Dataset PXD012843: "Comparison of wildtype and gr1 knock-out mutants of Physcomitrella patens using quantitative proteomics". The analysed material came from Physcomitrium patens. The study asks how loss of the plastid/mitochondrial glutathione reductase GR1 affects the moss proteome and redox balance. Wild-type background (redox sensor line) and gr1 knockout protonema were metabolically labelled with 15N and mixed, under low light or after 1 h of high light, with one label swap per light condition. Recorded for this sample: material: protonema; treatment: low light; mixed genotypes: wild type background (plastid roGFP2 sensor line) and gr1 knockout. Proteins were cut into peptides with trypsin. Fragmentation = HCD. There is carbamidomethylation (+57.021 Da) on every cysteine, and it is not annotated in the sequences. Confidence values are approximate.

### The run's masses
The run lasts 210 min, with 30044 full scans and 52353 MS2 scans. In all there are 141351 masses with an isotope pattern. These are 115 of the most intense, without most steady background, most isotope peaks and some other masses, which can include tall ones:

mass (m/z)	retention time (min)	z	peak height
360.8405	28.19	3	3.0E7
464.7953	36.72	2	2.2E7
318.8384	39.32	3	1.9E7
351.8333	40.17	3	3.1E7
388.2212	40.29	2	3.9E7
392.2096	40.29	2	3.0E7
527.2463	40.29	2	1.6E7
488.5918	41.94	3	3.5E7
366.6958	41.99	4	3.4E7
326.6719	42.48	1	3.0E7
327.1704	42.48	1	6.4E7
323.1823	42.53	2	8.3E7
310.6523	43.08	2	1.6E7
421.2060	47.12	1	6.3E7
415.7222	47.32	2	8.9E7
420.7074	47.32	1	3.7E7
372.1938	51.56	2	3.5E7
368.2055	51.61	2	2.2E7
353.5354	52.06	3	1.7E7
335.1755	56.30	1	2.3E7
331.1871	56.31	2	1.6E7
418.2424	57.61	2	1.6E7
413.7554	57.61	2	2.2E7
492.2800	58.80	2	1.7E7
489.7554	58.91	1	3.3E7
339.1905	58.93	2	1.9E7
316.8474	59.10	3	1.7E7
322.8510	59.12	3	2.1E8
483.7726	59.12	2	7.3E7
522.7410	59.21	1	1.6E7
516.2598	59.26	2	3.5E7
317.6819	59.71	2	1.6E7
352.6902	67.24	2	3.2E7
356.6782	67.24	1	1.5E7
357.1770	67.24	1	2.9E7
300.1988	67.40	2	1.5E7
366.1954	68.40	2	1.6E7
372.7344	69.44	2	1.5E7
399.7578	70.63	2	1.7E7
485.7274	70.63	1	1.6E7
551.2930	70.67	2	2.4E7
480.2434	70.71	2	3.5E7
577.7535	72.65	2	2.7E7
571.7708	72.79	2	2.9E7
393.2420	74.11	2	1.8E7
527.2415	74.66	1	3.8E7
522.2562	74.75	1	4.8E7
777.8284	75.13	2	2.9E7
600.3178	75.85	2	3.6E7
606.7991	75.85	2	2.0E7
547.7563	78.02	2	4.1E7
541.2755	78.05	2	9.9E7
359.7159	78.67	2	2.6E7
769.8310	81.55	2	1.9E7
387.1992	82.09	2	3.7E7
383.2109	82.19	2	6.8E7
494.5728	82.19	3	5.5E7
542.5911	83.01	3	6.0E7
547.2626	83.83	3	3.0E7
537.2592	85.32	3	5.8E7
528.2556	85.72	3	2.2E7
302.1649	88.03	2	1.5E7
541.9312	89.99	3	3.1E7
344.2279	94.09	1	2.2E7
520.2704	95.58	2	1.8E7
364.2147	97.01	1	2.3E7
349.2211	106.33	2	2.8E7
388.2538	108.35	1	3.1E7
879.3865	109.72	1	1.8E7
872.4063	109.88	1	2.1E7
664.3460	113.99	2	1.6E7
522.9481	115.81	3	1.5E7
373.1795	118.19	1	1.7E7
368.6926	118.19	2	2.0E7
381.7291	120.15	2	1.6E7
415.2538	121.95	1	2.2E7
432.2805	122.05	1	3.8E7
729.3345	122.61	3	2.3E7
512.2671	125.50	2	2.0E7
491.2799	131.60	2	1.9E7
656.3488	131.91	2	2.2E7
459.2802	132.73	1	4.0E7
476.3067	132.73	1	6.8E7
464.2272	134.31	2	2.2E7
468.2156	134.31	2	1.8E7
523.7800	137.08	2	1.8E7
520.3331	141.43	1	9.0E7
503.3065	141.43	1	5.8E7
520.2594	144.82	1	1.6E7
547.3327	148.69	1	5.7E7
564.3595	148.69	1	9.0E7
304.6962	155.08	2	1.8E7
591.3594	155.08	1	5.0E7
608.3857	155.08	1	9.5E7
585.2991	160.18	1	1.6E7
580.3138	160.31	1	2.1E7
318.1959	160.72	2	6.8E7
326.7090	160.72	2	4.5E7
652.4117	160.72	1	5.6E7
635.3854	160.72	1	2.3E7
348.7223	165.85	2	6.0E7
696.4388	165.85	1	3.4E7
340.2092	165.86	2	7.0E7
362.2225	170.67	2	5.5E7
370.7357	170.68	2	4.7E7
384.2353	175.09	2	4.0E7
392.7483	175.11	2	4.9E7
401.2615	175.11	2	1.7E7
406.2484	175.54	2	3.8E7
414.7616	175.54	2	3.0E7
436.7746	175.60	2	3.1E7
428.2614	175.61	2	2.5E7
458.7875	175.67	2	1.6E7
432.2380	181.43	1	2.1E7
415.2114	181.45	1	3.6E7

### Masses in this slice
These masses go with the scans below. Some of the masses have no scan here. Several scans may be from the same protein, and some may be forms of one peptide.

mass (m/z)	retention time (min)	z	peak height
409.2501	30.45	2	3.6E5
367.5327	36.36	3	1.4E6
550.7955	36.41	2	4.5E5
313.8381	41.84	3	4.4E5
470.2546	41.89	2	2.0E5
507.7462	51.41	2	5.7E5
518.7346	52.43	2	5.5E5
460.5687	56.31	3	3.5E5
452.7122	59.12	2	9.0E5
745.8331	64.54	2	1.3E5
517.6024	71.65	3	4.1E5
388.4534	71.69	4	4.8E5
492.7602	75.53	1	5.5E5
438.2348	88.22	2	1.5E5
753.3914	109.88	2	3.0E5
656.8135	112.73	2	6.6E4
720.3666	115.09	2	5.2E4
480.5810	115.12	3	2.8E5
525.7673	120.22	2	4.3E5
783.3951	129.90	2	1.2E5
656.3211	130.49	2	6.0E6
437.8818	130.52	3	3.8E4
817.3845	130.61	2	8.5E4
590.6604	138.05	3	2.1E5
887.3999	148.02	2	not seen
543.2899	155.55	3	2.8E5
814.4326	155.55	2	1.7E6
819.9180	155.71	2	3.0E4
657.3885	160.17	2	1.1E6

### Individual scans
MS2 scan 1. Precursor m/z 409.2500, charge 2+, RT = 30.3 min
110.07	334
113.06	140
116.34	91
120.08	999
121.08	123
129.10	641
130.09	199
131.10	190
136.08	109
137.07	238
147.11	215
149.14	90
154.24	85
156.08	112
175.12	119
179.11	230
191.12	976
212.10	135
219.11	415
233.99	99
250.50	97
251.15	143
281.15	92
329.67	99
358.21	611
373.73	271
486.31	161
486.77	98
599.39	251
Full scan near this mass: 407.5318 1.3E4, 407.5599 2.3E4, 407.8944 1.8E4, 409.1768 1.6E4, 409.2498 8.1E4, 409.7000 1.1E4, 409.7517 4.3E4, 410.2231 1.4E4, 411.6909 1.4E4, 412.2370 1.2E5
Best hit: AFIKPNK
Estimated confidence: high, 99%
Alternatives: none
Source protein: Large ribosomal subunit protein uL18 C-terminal eukaryotes domain-containing protein (LOC112288928, A9TXS7)
Peak annotations: imm(F) (120.08) | a2 (191.12) | y1-H2O (129.10) | y3 (358.21) | b2 (219.11) | y6++ (373.73) | y5 (599.39) | y1 (147.11) | y1-NH3 (130.09) | y4 (486.31) | internal PN (212.10)

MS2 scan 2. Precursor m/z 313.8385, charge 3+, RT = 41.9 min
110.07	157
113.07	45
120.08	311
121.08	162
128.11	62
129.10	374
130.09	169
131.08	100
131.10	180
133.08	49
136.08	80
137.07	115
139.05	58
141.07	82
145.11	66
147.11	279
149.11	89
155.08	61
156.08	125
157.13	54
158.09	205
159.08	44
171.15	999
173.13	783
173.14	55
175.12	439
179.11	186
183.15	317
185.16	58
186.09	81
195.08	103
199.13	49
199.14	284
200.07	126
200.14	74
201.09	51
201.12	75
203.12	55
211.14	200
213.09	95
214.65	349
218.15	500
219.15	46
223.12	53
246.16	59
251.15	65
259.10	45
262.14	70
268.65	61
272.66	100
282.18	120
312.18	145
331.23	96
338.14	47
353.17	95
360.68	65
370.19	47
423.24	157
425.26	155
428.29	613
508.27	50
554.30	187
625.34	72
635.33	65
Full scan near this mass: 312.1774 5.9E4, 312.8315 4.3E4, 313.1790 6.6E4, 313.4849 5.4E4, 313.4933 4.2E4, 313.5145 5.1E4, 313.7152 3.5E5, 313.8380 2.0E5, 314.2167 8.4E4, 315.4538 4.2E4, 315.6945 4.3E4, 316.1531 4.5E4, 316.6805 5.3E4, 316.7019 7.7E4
Best hit: SLNAEIHR
Estimated confidence: high, 99%
Alternatives: none
Source protein: Large ribosomal subunit protein uL18 C-terminal eukaryotes domain-containing protein (LOC112288928, A9TXS7)
Peak annotations: a2 (173.13) | y1 (175.12) | y1-NH3 (158.09) | y4 (554.30) | imm(H) (110.07) | y3 (425.26) | y2 (312.18) | b2 (201.12) | y5 (625.34) | y4-H2O++ (268.65) | y6++ (370.19)

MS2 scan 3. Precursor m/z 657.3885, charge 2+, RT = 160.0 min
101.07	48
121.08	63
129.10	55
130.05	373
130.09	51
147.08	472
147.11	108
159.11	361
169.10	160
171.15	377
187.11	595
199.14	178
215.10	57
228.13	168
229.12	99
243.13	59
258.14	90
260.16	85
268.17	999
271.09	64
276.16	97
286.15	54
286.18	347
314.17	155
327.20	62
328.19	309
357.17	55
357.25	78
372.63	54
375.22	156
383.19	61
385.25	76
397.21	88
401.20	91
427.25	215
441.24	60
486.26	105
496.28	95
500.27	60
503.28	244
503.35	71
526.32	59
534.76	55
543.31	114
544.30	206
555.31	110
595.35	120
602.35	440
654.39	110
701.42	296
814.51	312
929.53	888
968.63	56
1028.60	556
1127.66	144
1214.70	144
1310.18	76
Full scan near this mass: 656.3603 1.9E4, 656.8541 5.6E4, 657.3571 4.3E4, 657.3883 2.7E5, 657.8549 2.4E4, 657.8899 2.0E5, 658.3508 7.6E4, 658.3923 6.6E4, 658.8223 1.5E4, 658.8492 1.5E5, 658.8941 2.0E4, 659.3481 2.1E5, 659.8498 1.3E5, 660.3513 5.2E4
Best hit: VSVVDLVVQVEK
Estimated confidence: high, 99%
Alternatives: none
Source protein: Glyceraldehyde-3-phosphate dehydrogenase (LOC112284729, A0A7I4E4T6)
Peak annotations: b3-H2O (268.17) | y8 (929.53) | b2 (187.11) | y9 (1028.60) | y5 (602.35) | internal VV-CO (171.15) | a2 (159.11) | b3 (286.18) | y7 (814.51) | internal VDL (328.19) | y6 (701.42) | y4 (503.28) | internal VVDL (427.25) | internal VV (199.14) | internal VQ (228.13) | b2-H2O (169.10) | y3 (375.22) | internal VVD (314.17) | y11 (1214.70) | b6-H2O (595.35) | y1 (147.11) | y4-NH3 (486.26) | internal DL (229.12) | y2 (276.16) | internal SVVD (401.20) | y2-H2O (258.14) | a4 (357.25) | b4 (385.25) | internal VVQ (327.20) | b5 (500.27) | internal VD (215.10) | y1-H2O (129.10) | y1-NH3 (130.09) | imm(Q) (101.07)

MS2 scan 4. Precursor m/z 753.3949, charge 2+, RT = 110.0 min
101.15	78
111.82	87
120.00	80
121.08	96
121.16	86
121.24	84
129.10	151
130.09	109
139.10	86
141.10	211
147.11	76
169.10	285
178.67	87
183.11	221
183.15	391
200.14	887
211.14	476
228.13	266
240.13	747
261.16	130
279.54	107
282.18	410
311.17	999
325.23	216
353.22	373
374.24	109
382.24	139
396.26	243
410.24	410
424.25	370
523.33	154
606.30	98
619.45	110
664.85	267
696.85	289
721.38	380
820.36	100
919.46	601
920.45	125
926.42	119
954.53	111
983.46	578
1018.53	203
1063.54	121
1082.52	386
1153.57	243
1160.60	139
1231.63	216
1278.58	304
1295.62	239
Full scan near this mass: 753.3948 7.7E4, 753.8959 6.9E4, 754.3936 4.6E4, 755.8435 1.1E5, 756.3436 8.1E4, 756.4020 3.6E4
Best hit: LPAAAVGDM[Oxidation]VM[Oxidation]ATVK
Estimated confidence: fairly high, 90%
Alternatives: none
Source protein: ADP-ribosylation factor-like protein 2 (LOC112286175, A0A2K1K6W0)
Peak annotations: internal PAAA (311.17) | internal PAA (240.13) | y9-CH4SO (919.46) | y9 (983.46) | b2 (211.14) | internal PAAAV (410.24) | b3 (282.18) | a2 (183.15) | y10 (1082.52) | b4 (353.22) | b5 (424.25) | y13-NH3 (1278.58) | y14++ (696.85) | y14-CH4SO++ (664.85) | internal AVG (228.13) | y11 (1153.57) | a5 (396.26) | y13 (1295.62) | a4 (325.23) | y10-CH4SO (1018.53) | b6 (523.33) | y1-H2O (129.10) | y12-CH4SO (1160.60) | y8 (926.42) | y1-NH3 (130.09) | y1 (147.11)

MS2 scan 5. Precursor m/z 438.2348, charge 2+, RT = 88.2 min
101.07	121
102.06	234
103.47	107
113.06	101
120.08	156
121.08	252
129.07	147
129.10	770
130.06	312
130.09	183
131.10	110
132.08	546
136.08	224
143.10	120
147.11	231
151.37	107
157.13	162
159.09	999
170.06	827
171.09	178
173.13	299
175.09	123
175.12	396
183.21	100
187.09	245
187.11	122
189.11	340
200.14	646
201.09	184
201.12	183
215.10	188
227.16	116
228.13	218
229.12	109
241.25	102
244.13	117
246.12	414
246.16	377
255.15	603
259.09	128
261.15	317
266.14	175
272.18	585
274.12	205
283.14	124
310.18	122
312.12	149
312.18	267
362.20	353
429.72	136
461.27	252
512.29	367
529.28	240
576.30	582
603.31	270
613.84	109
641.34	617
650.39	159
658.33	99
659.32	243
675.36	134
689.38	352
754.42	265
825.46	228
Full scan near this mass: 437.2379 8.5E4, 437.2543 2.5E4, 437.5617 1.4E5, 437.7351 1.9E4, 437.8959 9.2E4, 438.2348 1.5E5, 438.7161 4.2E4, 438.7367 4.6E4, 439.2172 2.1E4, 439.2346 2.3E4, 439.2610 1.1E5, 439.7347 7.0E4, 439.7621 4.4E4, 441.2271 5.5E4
Best hit: WLDVTNK
Estimated confidence: high, 99%
Alternatives: none
Source protein: NADP-dependent glyceraldehyde-3-phosphate dehydrogenase (LOC112284313, A9SS48)
Peak annotations: imm(W) (159.09) | y1-H2O (129.10) | a2 (272.18) | y5 (576.30) | y3 (362.20) | y6 (689.38) | y2 (261.15) | y4 (461.27) | y1 (147.11) | y1-NH3 (130.09) | prec-NH3++ (429.72) | y2-NH3 (244.13)
Likely co-fragmented peptide: AGVEEAIETVHR, 3+, precursor 437.56. Ions: b2 (129.07) | y1 (175.12) | b3 (228.13) | y2 (312.18) | y4 (512.29) | y5 (641.34) | y6 (754.42) | y7 (825.46)

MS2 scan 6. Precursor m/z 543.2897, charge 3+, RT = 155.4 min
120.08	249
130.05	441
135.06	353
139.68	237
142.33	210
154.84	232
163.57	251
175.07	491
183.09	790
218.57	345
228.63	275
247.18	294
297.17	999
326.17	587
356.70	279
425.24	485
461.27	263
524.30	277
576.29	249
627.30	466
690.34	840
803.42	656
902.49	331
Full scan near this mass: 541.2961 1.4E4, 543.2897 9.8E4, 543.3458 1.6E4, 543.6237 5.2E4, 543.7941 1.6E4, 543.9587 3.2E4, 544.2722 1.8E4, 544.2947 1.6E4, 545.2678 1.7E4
Best hit: DSPLDVVVINDTGGVK
Estimated confidence: fairly high, 90%
Alternatives: none
Source protein: Glyceraldehyde-3-phosphate dehydrogenase (LOC112284729, A0A7I4E4T6)
Peak annotations: y7 (690.34) | y8 (803.42) | internal PLD (326.17) | a2 (175.07) | internal PLDV (425.24) | b6 (627.30) | y9 (902.49) | internal PLDVV (524.30) | y5 (461.27) | y6 (576.29)

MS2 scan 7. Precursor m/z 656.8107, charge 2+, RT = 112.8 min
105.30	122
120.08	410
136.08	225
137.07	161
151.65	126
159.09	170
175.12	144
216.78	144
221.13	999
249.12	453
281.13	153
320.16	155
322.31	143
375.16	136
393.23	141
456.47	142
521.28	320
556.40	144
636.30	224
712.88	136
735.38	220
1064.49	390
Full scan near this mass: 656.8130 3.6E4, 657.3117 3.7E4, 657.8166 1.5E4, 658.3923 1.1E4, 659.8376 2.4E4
Best hit: TFAEEVN[Deamidated]QAFR
Estimated confidence: fairly high, 95%
Alternatives: none
Source protein: Glyceraldehyde-3-phosphate dehydrogenase (LOC112284729, A0A7I4E4T6)
Peak annotations: a2 (221.13) | b2 (249.12) | imm(F) (120.08) | y9 (1064.49) | y4 (521.28) | y5 (636.30) | y6 (735.38) | b3 (320.16) | y1 (175.12) | y3 (393.23)

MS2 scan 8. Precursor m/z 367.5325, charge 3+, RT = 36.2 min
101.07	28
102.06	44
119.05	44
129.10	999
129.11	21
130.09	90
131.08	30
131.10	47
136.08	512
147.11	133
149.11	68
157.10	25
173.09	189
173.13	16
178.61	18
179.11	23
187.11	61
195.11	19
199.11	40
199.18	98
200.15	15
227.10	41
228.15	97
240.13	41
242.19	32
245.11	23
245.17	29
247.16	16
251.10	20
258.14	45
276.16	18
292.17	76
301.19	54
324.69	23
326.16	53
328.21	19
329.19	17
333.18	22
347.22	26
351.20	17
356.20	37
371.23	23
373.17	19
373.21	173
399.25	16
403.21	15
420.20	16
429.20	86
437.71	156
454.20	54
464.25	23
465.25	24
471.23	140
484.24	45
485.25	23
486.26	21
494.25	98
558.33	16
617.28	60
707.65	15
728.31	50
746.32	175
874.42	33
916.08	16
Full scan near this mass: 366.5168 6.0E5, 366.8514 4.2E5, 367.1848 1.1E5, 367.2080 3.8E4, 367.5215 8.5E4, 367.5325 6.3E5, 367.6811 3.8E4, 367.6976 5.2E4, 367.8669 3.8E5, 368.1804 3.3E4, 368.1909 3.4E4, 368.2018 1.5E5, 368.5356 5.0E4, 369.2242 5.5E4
Best hit: LLKEDEPEK
Estimated confidence: high, 99%
Alternatives: none
Source protein: Large ribosomal subunit protein uL18 C-terminal eukaryotes domain-containing protein (LOC112288928, A9TXS7)
Peak annotations: y1-H2O (129.10) | y6 (746.32) | y3 (373.21) | y7++ (437.71) | y1 (147.11) | a2 (199.18) | y8++ (494.25) | y1-NH3 (130.09) | y7-NH3++ (429.20) | y3++ (187.11) | y5 (617.28) | y6-H2O (728.31) | y2-H2O (258.14) | y4-H2O (484.24) | imm(E) (102.06) | y7 (874.42) | internal LKE (371.23) | y8-H2O++ (485.25) | internal LKED (486.26) | internal KED (373.17) | y2 (276.16)

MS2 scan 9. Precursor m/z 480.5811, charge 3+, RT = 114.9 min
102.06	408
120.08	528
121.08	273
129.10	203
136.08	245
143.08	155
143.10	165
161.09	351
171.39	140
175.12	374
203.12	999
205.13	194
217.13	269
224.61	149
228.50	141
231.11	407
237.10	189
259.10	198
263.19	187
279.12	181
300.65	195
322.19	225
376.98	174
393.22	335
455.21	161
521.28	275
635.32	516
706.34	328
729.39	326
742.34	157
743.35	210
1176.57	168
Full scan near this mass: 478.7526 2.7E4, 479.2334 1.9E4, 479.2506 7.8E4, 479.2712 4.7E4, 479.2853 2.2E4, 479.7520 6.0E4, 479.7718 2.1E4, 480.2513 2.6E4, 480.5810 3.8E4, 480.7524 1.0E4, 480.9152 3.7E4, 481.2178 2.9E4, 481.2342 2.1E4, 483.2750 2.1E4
Against scan 7, the neutral mass is about 127.11 Da heavier. The peaks in common include that scan's y1, y3 and y4.
Best hit: KTFAEEVNQAFR
Estimated confidence: high, 99%
Alternatives: none
Source protein: Glyceraldehyde-3-phosphate dehydrogenase (LOC112284729, A0A7I4E4T6)
Peak annotations: imm(F) (120.08) | y5 (635.32) | imm(E) (102.06) | y1 (175.12) | y3 (393.22) | b6 (706.34) | y4 (521.28) | y2 (322.19)

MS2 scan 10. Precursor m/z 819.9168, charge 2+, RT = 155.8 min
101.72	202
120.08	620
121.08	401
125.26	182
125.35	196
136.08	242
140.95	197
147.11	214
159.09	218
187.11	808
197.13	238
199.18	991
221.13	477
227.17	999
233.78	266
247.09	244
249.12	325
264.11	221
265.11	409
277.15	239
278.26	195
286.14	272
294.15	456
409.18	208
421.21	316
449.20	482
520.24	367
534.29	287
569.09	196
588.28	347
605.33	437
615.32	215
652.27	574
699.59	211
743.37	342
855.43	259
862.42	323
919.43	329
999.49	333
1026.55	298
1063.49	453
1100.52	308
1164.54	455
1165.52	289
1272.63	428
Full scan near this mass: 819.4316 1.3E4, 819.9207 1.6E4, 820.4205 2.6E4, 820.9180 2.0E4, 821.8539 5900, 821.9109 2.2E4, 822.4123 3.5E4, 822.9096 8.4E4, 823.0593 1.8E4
Best hit: LLTFTGSGPIGWDM[Oxidation]K
Estimated confidence: high, 99%
Alternatives: none
Source protein: NADP-dependent glyceraldehyde-3-phosphate dehydrogenase (LOC112284313, A9SS48)
Peak annotations: b2 (227.17) | a2 (199.18) | imm(F) (120.08) | y5 (652.27) | y2 (294.15) | y11 (1164.54) | y10 (1063.49) | y10-CH4SO (999.49) | y8 (919.43) | y7 (862.42) | b11-H2O (1026.55) | imm(W) (159.09) | y1 (147.11) | y3 (409.18)

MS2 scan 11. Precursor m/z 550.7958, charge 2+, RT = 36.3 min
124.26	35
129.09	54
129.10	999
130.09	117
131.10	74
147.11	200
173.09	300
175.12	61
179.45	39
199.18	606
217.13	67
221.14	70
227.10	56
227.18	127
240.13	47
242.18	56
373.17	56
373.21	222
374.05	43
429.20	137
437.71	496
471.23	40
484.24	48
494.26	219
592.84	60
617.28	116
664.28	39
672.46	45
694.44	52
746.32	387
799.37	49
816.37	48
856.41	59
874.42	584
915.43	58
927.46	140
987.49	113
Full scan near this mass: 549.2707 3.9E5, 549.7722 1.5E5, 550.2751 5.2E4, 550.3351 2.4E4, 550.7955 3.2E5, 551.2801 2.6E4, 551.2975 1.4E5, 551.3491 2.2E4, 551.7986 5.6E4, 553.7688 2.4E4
The same neutral mass as scan 8, in a different charge state and at about the same time. Shared peaks include that scan's y1, y3, y5, y6, y7, y7++ and y8++.
Best hit: LLKEDEPEK
Estimated confidence: high, 99%
Alternatives: none
Source protein: Large ribosomal subunit protein uL18 C-terminal eukaryotes domain-containing protein (LOC112288928, A9TXS7)
Peak annotations: y1-H2O (129.10) | a2 (199.18) | y7 (874.42) | y7++ (437.71) | y6 (746.32) | y3 (373.21) | y8++ (494.26) | y1 (147.11) | y7-NH3++ (429.20) | b2 (227.18) | y1-NH3 (130.09) | y5 (617.28) | y7-H2O (856.41) | internal LK (242.18) | internal EP (227.10) | y4-H2O (484.24)

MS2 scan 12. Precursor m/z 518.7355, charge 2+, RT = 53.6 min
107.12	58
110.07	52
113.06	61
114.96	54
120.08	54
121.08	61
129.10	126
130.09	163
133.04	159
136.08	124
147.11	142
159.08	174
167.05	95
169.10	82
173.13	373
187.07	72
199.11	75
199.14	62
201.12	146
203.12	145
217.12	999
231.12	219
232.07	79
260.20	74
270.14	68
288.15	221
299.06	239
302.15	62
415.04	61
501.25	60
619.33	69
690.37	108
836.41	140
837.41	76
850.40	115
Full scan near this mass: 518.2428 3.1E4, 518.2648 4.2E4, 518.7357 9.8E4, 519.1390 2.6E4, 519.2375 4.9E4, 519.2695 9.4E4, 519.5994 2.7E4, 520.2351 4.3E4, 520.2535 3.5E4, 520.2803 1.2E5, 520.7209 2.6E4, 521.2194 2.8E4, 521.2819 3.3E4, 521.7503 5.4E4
Best hit: DACATEELK
Estimated confidence: high, 99%
Alternatives: none
Source protein: a variant or close relative of Glyceraldehyde-3-phosphate dehydrogenase (LOC112284729, A0A7I4E4T6)
Peak annotations: a2 (159.08) | y1-NH3 (130.09) | imm(C(cam)) (133.04) | y1 (147.11) | y1-H2O (129.10) | y7 (850.40) | y6 (690.37) | y2 (260.20) | b2 (187.07) | y5 (619.33) | y4-NH3 (501.25)

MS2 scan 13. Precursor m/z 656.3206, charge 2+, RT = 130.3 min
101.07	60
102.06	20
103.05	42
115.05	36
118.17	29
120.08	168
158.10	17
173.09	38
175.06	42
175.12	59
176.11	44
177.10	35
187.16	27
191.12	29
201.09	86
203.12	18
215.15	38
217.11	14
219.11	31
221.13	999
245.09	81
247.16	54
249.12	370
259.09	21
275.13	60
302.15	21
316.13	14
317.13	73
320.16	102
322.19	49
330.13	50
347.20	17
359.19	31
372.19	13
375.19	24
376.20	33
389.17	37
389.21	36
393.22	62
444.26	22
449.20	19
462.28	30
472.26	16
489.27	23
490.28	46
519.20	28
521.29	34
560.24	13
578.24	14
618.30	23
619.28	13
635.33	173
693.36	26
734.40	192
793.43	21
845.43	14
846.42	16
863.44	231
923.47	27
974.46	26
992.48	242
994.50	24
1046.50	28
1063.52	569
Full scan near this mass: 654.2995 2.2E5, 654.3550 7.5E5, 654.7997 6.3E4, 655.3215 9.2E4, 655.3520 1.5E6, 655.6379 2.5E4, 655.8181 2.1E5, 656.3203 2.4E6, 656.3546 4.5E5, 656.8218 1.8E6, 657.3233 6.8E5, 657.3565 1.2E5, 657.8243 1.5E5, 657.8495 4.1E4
Relative to scan 7, the neutral mass is about 0.98 Da lighter. The peaks in common include that scan's b2, b3, y1, y3 and y4. Shifted by that mass: that scan's y5 to 635.33, y6 to 734.40, y9 to 1063.52.
Best hit: TFAEEVNQAFR
Estimated confidence: high, 99%
Alternatives: none
Source protein: Glyceraldehyde-3-phosphate dehydrogenase (LOC112284729, A0A7I4E4T6)
Peak annotations: a2 (221.13) | y9 (1063.52) | b2 (249.12) | y8 (992.48) | y7 (863.44) | y6 (734.40) | y5 (635.33) | imm(F) (120.08) | b3 (320.16) | internal AE (201.09) | y3 (393.22) | imm(Q) (101.07) | y1 (175.12) | internal AEE (330.13) | y2 (322.19) | internal AE-CO (173.09) | y4 (521.29) | y3-NH3 (376.20) | y6-NH3++ (359.19) | internal FA (219.11) | internal FA-CO (191.12) | y9-NH3 (1046.50) | y8-H2O (974.46) | y5-NH3 (618.30) | b3-H2O (302.15) | internal EE (259.09) | imm(E) (102.06) | b4 (449.20) | y1-NH3 (158.10) | y7-H2O (845.43) | b5 (578.24) | b5-H2O (560.24)

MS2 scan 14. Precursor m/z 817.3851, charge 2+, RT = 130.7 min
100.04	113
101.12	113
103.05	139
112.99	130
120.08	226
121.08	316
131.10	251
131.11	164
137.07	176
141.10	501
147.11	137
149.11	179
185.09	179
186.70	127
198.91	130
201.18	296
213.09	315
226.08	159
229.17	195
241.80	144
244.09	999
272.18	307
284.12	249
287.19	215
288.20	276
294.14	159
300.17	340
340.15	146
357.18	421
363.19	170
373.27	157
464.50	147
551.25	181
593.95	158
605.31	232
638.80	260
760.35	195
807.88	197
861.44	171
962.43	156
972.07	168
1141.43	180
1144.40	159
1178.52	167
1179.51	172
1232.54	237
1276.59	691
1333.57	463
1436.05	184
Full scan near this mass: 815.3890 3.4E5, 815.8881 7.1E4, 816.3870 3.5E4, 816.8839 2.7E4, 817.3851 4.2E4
Best hit: QDLPDAMN[Deamidated]AAEITDK picked at isotope +1
Estimated confidence: medium, 65%
Alternatives: QDLPDAMNAAEITDK picked at isotope +2 (very low, 25%)
Source protein: ADP-ribosylation factor (LOC112281702, A0A7I4DKI1) (or a close relative)
Peak annotations (top candidate): b2 (244.09) | y12 (1276.59) | b3 (357.18) | y12++ (638.80) | internal PDA (284.12) | y5 (605.31) | prec-H2O++ (807.88) | b5-H2O (551.25) | y11 (1179.51) | y3 (363.19) | b2-H2O (226.08) | b3-NH3 (340.15) | y1 (147.11)

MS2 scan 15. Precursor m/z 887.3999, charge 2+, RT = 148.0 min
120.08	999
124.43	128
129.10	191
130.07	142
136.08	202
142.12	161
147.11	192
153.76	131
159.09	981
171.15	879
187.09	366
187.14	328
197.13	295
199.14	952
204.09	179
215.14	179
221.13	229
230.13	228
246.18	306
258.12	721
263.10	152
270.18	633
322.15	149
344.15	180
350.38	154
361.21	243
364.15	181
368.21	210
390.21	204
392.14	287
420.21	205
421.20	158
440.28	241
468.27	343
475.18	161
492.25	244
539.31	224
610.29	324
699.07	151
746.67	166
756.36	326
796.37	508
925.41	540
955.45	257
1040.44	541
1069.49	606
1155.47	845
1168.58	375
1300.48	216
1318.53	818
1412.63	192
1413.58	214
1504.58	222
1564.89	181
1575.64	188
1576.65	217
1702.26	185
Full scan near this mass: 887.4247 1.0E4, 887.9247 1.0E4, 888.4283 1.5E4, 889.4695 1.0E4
Best hit: VVAWYDN[Deamidated]EWGYSQR
Estimated confidence: high, 99%
Alternatives: none
Source protein: Glyceraldehyde-3-phosphate dehydrogenase (LOC112284729, A0A7I4E4T6)
Peak annotations: imm(W) (159.09) | b2 (199.14) | a2 (171.15) | y9 (1155.47) | y10 (1318.53) | internal AW (258.12) | b3 (270.18) | y8 (1040.44) | y7 (925.41) | y6 (796.37) | y5 (610.29) | internal AW-CO (230.13) | y11 (1504.58) | y12 iso1 (1576.65) | y3 (390.21) | imm(Y) (136.08) | y12 (1575.64)

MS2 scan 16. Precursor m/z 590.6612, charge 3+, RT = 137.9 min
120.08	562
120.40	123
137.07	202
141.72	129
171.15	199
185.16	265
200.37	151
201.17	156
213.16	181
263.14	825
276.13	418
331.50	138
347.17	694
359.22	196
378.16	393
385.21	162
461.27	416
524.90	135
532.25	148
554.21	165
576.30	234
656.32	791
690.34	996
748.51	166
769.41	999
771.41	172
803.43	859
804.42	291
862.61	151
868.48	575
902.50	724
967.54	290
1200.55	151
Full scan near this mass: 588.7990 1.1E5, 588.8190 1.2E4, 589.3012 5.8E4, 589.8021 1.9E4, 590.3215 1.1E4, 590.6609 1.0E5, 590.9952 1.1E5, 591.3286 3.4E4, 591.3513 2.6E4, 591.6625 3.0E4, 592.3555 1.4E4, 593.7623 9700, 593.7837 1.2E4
Best hit: KDSPLDIVVINDTGGVK
Estimated confidence: fairly high, 90%
Alternatives: none
Source protein: a variant or close relative of Glyceraldehyde-3-phosphate dehydrogenase (LOC112284729, A0A7I4E4T6)
Peak annotations: b7 (769.41) | y7 (690.34) | y8 (803.43) | b6 (656.32) | y9 (902.50) | b8 (868.48) | y5 (461.27) | b9 (967.54) | internal IV-CO (185.16) | y6 (576.30) | internal IV (213.16) | b7++ (385.21)

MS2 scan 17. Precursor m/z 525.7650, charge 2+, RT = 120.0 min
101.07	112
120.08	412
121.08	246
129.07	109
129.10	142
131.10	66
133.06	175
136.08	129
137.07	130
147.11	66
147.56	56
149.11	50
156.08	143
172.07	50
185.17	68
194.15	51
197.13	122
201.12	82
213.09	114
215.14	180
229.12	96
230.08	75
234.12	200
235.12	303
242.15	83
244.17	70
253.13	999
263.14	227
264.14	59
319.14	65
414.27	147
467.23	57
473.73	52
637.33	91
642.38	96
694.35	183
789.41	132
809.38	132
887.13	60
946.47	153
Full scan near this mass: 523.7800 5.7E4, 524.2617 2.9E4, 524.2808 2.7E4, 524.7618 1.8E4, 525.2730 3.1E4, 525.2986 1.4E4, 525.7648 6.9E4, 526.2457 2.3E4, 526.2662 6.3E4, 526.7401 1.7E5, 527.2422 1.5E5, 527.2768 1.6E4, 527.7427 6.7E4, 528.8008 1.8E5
Best hit: GALDGGLDVPH
Estimated confidence: high, 99%
Alternatives: none
Source protein: Large ribosomal subunit protein uL18 C-terminal eukaryotes domain-containing protein (LOC112288928, A9TXS7)
Peak annotations: y2 (253.13) | y2-H2O (235.12) | y7 (694.35) | y1 (156.08) | y8 (809.38) | a2 (101.07) | b2 (129.07) | y6 (637.33) | b3 (242.15) | internal DGG (230.08) | y4 (467.23)

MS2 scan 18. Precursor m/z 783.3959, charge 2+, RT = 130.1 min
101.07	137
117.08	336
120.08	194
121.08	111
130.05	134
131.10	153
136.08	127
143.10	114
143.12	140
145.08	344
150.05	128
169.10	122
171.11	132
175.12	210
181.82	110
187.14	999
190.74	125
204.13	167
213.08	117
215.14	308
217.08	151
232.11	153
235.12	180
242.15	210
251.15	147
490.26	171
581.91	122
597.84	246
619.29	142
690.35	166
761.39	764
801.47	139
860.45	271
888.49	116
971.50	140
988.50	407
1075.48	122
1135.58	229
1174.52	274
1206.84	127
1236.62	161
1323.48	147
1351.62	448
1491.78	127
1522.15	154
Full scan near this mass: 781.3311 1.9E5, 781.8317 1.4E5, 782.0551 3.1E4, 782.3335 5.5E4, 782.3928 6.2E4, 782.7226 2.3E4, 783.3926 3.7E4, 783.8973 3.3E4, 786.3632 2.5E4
Best hit: TIDTFQVAAEESVR
Estimated confidence: high, 99%
Alternatives: none
Source protein: NADP-dependent glyceraldehyde-3-phosphate dehydrogenase (LOC112284313, A9SS48)
Peak annotations: a2 (187.14) | y7 (761.39) | y12 (1351.62) | y9 (988.50) | b2 (215.14) | y8 (860.45) | y10 (1135.58) | internal VAA (242.15) | y1 (175.12) | imm(F) (120.08) | y4 (490.26) | y6 (690.35) | y11 (1236.62) | internal DT (217.08) | y5 (619.29) | internal VA-CO (143.12) | imm(Q) (101.07) | internal VA (171.11)

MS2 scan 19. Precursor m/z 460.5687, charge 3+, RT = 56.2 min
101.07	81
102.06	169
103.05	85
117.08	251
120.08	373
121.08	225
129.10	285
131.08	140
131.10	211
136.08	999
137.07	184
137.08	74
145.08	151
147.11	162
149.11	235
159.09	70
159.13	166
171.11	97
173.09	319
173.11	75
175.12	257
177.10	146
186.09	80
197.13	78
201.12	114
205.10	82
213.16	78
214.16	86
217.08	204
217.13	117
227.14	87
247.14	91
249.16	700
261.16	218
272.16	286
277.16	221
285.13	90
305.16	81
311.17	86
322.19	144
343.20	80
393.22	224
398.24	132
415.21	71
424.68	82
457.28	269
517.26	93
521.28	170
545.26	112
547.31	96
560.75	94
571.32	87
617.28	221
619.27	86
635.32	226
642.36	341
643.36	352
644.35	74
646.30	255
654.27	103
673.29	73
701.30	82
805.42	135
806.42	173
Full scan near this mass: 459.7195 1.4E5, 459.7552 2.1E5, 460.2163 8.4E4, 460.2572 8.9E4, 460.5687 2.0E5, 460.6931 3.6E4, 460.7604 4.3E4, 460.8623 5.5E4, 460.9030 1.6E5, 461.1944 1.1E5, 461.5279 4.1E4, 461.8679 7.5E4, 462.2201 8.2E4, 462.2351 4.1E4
Best hit: KTSAEEVNQAFR
Estimated confidence: high, 99%
Alternatives: none
Source protein: a variant or close relative of Glyceraldehyde-3-phosphate dehydrogenase (LOC112284729, A0A7I4E4T6)
Peak annotations: imm(F) (120.08) | y1 (175.12) | b6 (646.30) | y5 (635.32) | y3 (393.22) | y4 (521.28) | imm(E) (102.06) | y2 (322.19) | b5 (517.26) | imm(Q) (101.07) | y2-NH3 (305.16)
Likely co-fragmented peptide: LYANPVNK, 2+, precursor 459.76. Ions: y1 (147.11) | y2 (261.16) | b2 (277.16) | y4 (457.28) | y5 (571.32) | y6 (642.36) | y7 (805.42)

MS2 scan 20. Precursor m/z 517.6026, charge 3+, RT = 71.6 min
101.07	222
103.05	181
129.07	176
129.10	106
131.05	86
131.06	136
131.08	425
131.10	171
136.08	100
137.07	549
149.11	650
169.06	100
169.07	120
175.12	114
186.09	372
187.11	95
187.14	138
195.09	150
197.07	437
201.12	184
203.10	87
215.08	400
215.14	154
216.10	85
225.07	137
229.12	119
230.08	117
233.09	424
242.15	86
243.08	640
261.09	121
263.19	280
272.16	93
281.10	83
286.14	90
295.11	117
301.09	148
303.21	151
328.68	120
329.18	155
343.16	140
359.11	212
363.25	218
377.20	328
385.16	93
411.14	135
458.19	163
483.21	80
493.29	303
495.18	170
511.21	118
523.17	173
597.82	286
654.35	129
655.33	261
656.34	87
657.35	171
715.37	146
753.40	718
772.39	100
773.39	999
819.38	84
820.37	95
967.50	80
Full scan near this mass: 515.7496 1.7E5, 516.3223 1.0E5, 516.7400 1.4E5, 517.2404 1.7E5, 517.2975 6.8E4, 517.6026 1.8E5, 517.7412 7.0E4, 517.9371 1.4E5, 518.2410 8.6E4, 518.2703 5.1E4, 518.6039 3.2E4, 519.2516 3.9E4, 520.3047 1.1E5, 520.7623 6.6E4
Relative to scan 17, the neutral mass is about 500.27 Da heavier. Shared peaks include that scan's b2 and b3. Shifted by that mass: scan 17's y1 to 656.34 (y5 here), y2 to 753.40 (y6 here), y4 to 967.50 (y8 here).
Best hit: GALDGGLDVPHSEKR
Estimated confidence: high, 99%
Alternatives: none
Source protein: Large ribosomal subunit protein uL18 C-terminal eukaryotes domain-containing protein (LOC112288928, A9TXS7)
Peak annotations: y6 (753.40) | y6++ (377.20) | y11++ (597.82) | y12++ (655.33) | a2 (101.07) | b2 (129.07) | y2 (303.21) | y5++ (328.68) | y1 (175.12) | y5 (656.34) | b3 (242.15) | y8 (967.50)

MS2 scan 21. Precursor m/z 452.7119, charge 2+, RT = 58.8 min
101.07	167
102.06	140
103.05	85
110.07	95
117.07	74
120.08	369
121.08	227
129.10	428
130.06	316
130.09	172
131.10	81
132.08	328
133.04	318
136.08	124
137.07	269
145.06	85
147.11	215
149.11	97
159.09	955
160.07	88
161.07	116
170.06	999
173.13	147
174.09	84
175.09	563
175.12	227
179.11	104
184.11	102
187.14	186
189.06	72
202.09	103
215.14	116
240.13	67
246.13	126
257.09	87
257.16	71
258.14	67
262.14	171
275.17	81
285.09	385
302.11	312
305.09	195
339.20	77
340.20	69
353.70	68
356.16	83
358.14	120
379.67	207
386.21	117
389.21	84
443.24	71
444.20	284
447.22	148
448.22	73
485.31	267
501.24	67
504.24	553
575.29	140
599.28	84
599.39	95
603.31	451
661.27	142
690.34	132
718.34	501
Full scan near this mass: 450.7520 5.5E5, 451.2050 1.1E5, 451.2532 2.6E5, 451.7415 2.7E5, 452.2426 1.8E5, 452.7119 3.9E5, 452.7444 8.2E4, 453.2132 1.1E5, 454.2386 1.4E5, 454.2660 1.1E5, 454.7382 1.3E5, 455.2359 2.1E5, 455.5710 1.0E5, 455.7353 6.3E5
Best hit: WDVGGQDK
Estimated confidence: high, 99%
Alternatives: none
Source protein: ADP-ribosylation factor (LOC112281702, A0A7I4DKI1)
Peak annotations: imm(W) (159.09) | y5 (504.24) | y7 (718.34) | y6 (603.31) | y1-H2O (129.10) | b2 (302.11) | prec-NH3++ (444.20) | y1 (147.11) | y1-NH3 (130.09) | y2 (262.14) | imm(Q) (101.07) | y4 (447.22) | internal GGQD (358.14)

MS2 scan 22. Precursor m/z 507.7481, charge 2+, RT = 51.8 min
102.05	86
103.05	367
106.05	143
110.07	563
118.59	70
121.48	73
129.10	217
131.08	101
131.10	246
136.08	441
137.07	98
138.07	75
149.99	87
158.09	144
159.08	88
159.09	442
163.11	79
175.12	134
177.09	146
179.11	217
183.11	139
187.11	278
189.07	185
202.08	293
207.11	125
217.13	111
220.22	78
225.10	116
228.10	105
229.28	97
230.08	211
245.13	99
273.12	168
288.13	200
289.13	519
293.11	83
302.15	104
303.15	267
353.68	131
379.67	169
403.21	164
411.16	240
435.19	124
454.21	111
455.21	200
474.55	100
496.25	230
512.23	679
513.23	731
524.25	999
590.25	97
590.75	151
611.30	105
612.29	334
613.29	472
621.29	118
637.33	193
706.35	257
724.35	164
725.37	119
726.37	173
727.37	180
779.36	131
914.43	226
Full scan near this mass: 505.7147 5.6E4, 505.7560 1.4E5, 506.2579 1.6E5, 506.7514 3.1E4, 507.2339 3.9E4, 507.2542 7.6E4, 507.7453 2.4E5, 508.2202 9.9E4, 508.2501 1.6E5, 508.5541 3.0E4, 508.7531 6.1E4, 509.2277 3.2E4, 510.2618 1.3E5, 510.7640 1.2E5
Best hit: HSDAIISNAS
Estimated confidence: high, 99%
Alternatives: none
Source protein: Glyceraldehyde-3-phosphate dehydrogenase (LOC112284729, A0A7I4E4T6)
Peak annotations: b5 (524.25) | imm(H) (110.07) | b7-H2O (706.35) | b4 (411.16) | a5 (496.25) | b6 (637.33) | y3-H2O (273.12) | b7 (724.35) | y2 (177.09) | y1 (106.05) | b7-H2O++ (353.68) | b2 (225.10) | y2-H2O (159.08)

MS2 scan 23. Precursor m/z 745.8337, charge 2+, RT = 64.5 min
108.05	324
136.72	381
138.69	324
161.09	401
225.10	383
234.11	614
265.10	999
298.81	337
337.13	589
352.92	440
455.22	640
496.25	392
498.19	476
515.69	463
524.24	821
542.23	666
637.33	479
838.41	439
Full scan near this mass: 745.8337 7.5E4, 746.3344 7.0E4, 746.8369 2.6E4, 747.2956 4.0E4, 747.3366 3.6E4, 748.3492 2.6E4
Against scan 22, this peptide measures about 476.17 Da heavier. Shared peaks include scan 22's b2, b5 and b6.
Best hit: HSDAIISNASCTTN
Estimated confidence: fairly high, 90%
Alternatives: none
Source protein: Glyceraldehyde-3-phosphate dehydrogenase (LOC112284729, A0A7I4E4T6)
Peak annotations: b5 (524.24) | b9++ (455.22) | y2 (234.11) | b6 (637.33) | b8 (838.41) | b2 (225.10)

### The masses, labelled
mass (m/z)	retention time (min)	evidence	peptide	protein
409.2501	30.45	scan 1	AFIKPNK	Large ribosomal subunit protein uL18 C-terminal eukaryotes domain-containing protein (A9TXS7)
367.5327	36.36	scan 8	LLKEDEPEK	Large ribosomal subunit protein uL18 C-terminal eukaryotes domain-containing protein (A9TXS7)
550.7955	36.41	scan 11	LLKEDEPEK	Large ribosomal subunit protein uL18 C-terminal eukaryotes domain-containing protein (A9TXS7)
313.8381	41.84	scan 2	SLNAEIHR	Large ribosomal subunit protein uL18 C-terminal eukaryotes domain-containing protein (A9TXS7)
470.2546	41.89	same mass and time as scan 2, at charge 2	SLNAEIHR	Large ribosomal subunit protein uL18 C-terminal eukaryotes domain-containing protein (A9TXS7)
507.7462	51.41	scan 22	HSDAIISNAS	Glyceraldehyde-3-phosphate dehydrogenase (A0A7I4E4T6)
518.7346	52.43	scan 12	DACATEELK	a variant or close relative of Glyceraldehyde-3-phosphate dehydrogenase (A0A7I4E4T6)
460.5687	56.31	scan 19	KTSAEEVNQAFR	a variant or close relative of Glyceraldehyde-3-phosphate dehydrogenase (A0A7I4E4T6)
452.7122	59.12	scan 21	WDVGGQDK	ADP-ribosylation factor (A0A7I4DKI1)
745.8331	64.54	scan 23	HSDAIISNASCTTN	Glyceraldehyde-3-phosphate dehydrogenase (A0A7I4E4T6)
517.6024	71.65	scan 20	GALDGGLDVPHSEKR	Large ribosomal subunit protein uL18 C-terminal eukaryotes domain-containing protein (A9TXS7)
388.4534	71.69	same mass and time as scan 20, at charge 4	GALDGGLDVPHSEKR	Large ribosomal subunit protein uL18 C-terminal eukaryotes domain-containing protein (A9TXS7)
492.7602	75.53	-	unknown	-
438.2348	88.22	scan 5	WLDVTNK	NADP-dependent glyceraldehyde-3-phosphate dehydrogenase (A9SS48)
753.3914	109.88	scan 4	LPAAAVGDM[Oxidation]VM[Oxidation]ATVK	ADP-ribosylation factor-like protein 2 (A0A2K1K6W0)
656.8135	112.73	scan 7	TFAEEVN[Deamidated]QAFR	Glyceraldehyde-3-phosphate dehydrogenase (A0A7I4E4T6)
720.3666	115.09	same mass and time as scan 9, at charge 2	KTFAEEVNQAFR	Glyceraldehyde-3-phosphate dehydrogenase (A0A7I4E4T6)
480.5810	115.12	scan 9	KTFAEEVNQAFR	Glyceraldehyde-3-phosphate dehydrogenase (A0A7I4E4T6)
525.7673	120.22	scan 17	GALDGGLDVPH	Large ribosomal subunit protein uL18 C-terminal eukaryotes domain-containing protein (A9TXS7)
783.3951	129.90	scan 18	TIDTFQVAAEESVR	NADP-dependent glyceraldehyde-3-phosphate dehydrogenase (A9SS48)
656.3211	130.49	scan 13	TFAEEVNQAFR	Glyceraldehyde-3-phosphate dehydrogenase (A0A7I4E4T6)
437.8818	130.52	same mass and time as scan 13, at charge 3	TFAEEVNQAFR	Glyceraldehyde-3-phosphate dehydrogenase (A0A7I4E4T6)
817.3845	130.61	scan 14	QDLPDAMN[Deamidated]AAEITDK picked at isotope +1 (uncertain)	ADP-ribosylation factor (A0A7I4DKI1) (or a close relative)
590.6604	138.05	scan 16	KDSPLDIVVINDTGGVK	a variant or close relative of Glyceraldehyde-3-phosphate dehydrogenase (A0A7I4E4T6)
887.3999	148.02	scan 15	VVAWYDN[Deamidated]EWGYSQR	Glyceraldehyde-3-phosphate dehydrogenase (A0A7I4E4T6)
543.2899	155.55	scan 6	DSPLDVVVINDTGGVK	Glyceraldehyde-3-phosphate dehydrogenase (A0A7I4E4T6)
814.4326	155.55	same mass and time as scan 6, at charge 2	DSPLDVVVINDTGGVK	Glyceraldehyde-3-phosphate dehydrogenase (A0A7I4E4T6)
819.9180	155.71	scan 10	LLTFTGSGPIGWDM[Oxidation]K	NADP-dependent glyceraldehyde-3-phosphate dehydrogenase (A9SS48)
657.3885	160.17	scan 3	VSVVDLVVQVEK	Glyceraldehyde-3-phosphate dehydrogenase (A0A7I4E4T6)

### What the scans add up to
- Scans 1, 2, 8, 11, 17 and 20: 5 peptides of Large ribosomal subunit protein uL18 C-terminal eukaryotes domain-containing protein (LOC112288928, A9TXS7). These scans cover residues 2-8, 164-178, 188-195 and 209-217 of its 293 residues.
- Scans 3, 6, 7, 9, 12, 13, 15, 16, 19, 22 and 23: 10 peptides of Glyceraldehyde-3-phosphate dehydrogenase (LOC112284729, A0A7I4E4T6) or of its close relatives.
- Scans 5, 10 and 18: 3 peptides of NADP-dependent glyceraldehyde-3-phosphate dehydrogenase (LOC112284313, A9SS48). These scans cover residues 37-43, 122-135 and 242-256 of its 497 residues.
- Scans 14 and 21: 2 peptides of ADP-ribosylation factor (LOC112281702, A0A7I4DKI1). These scans cover residues 66-73 and 128-142 of its 187 residues. 1 of the peptides could also come from a close relative.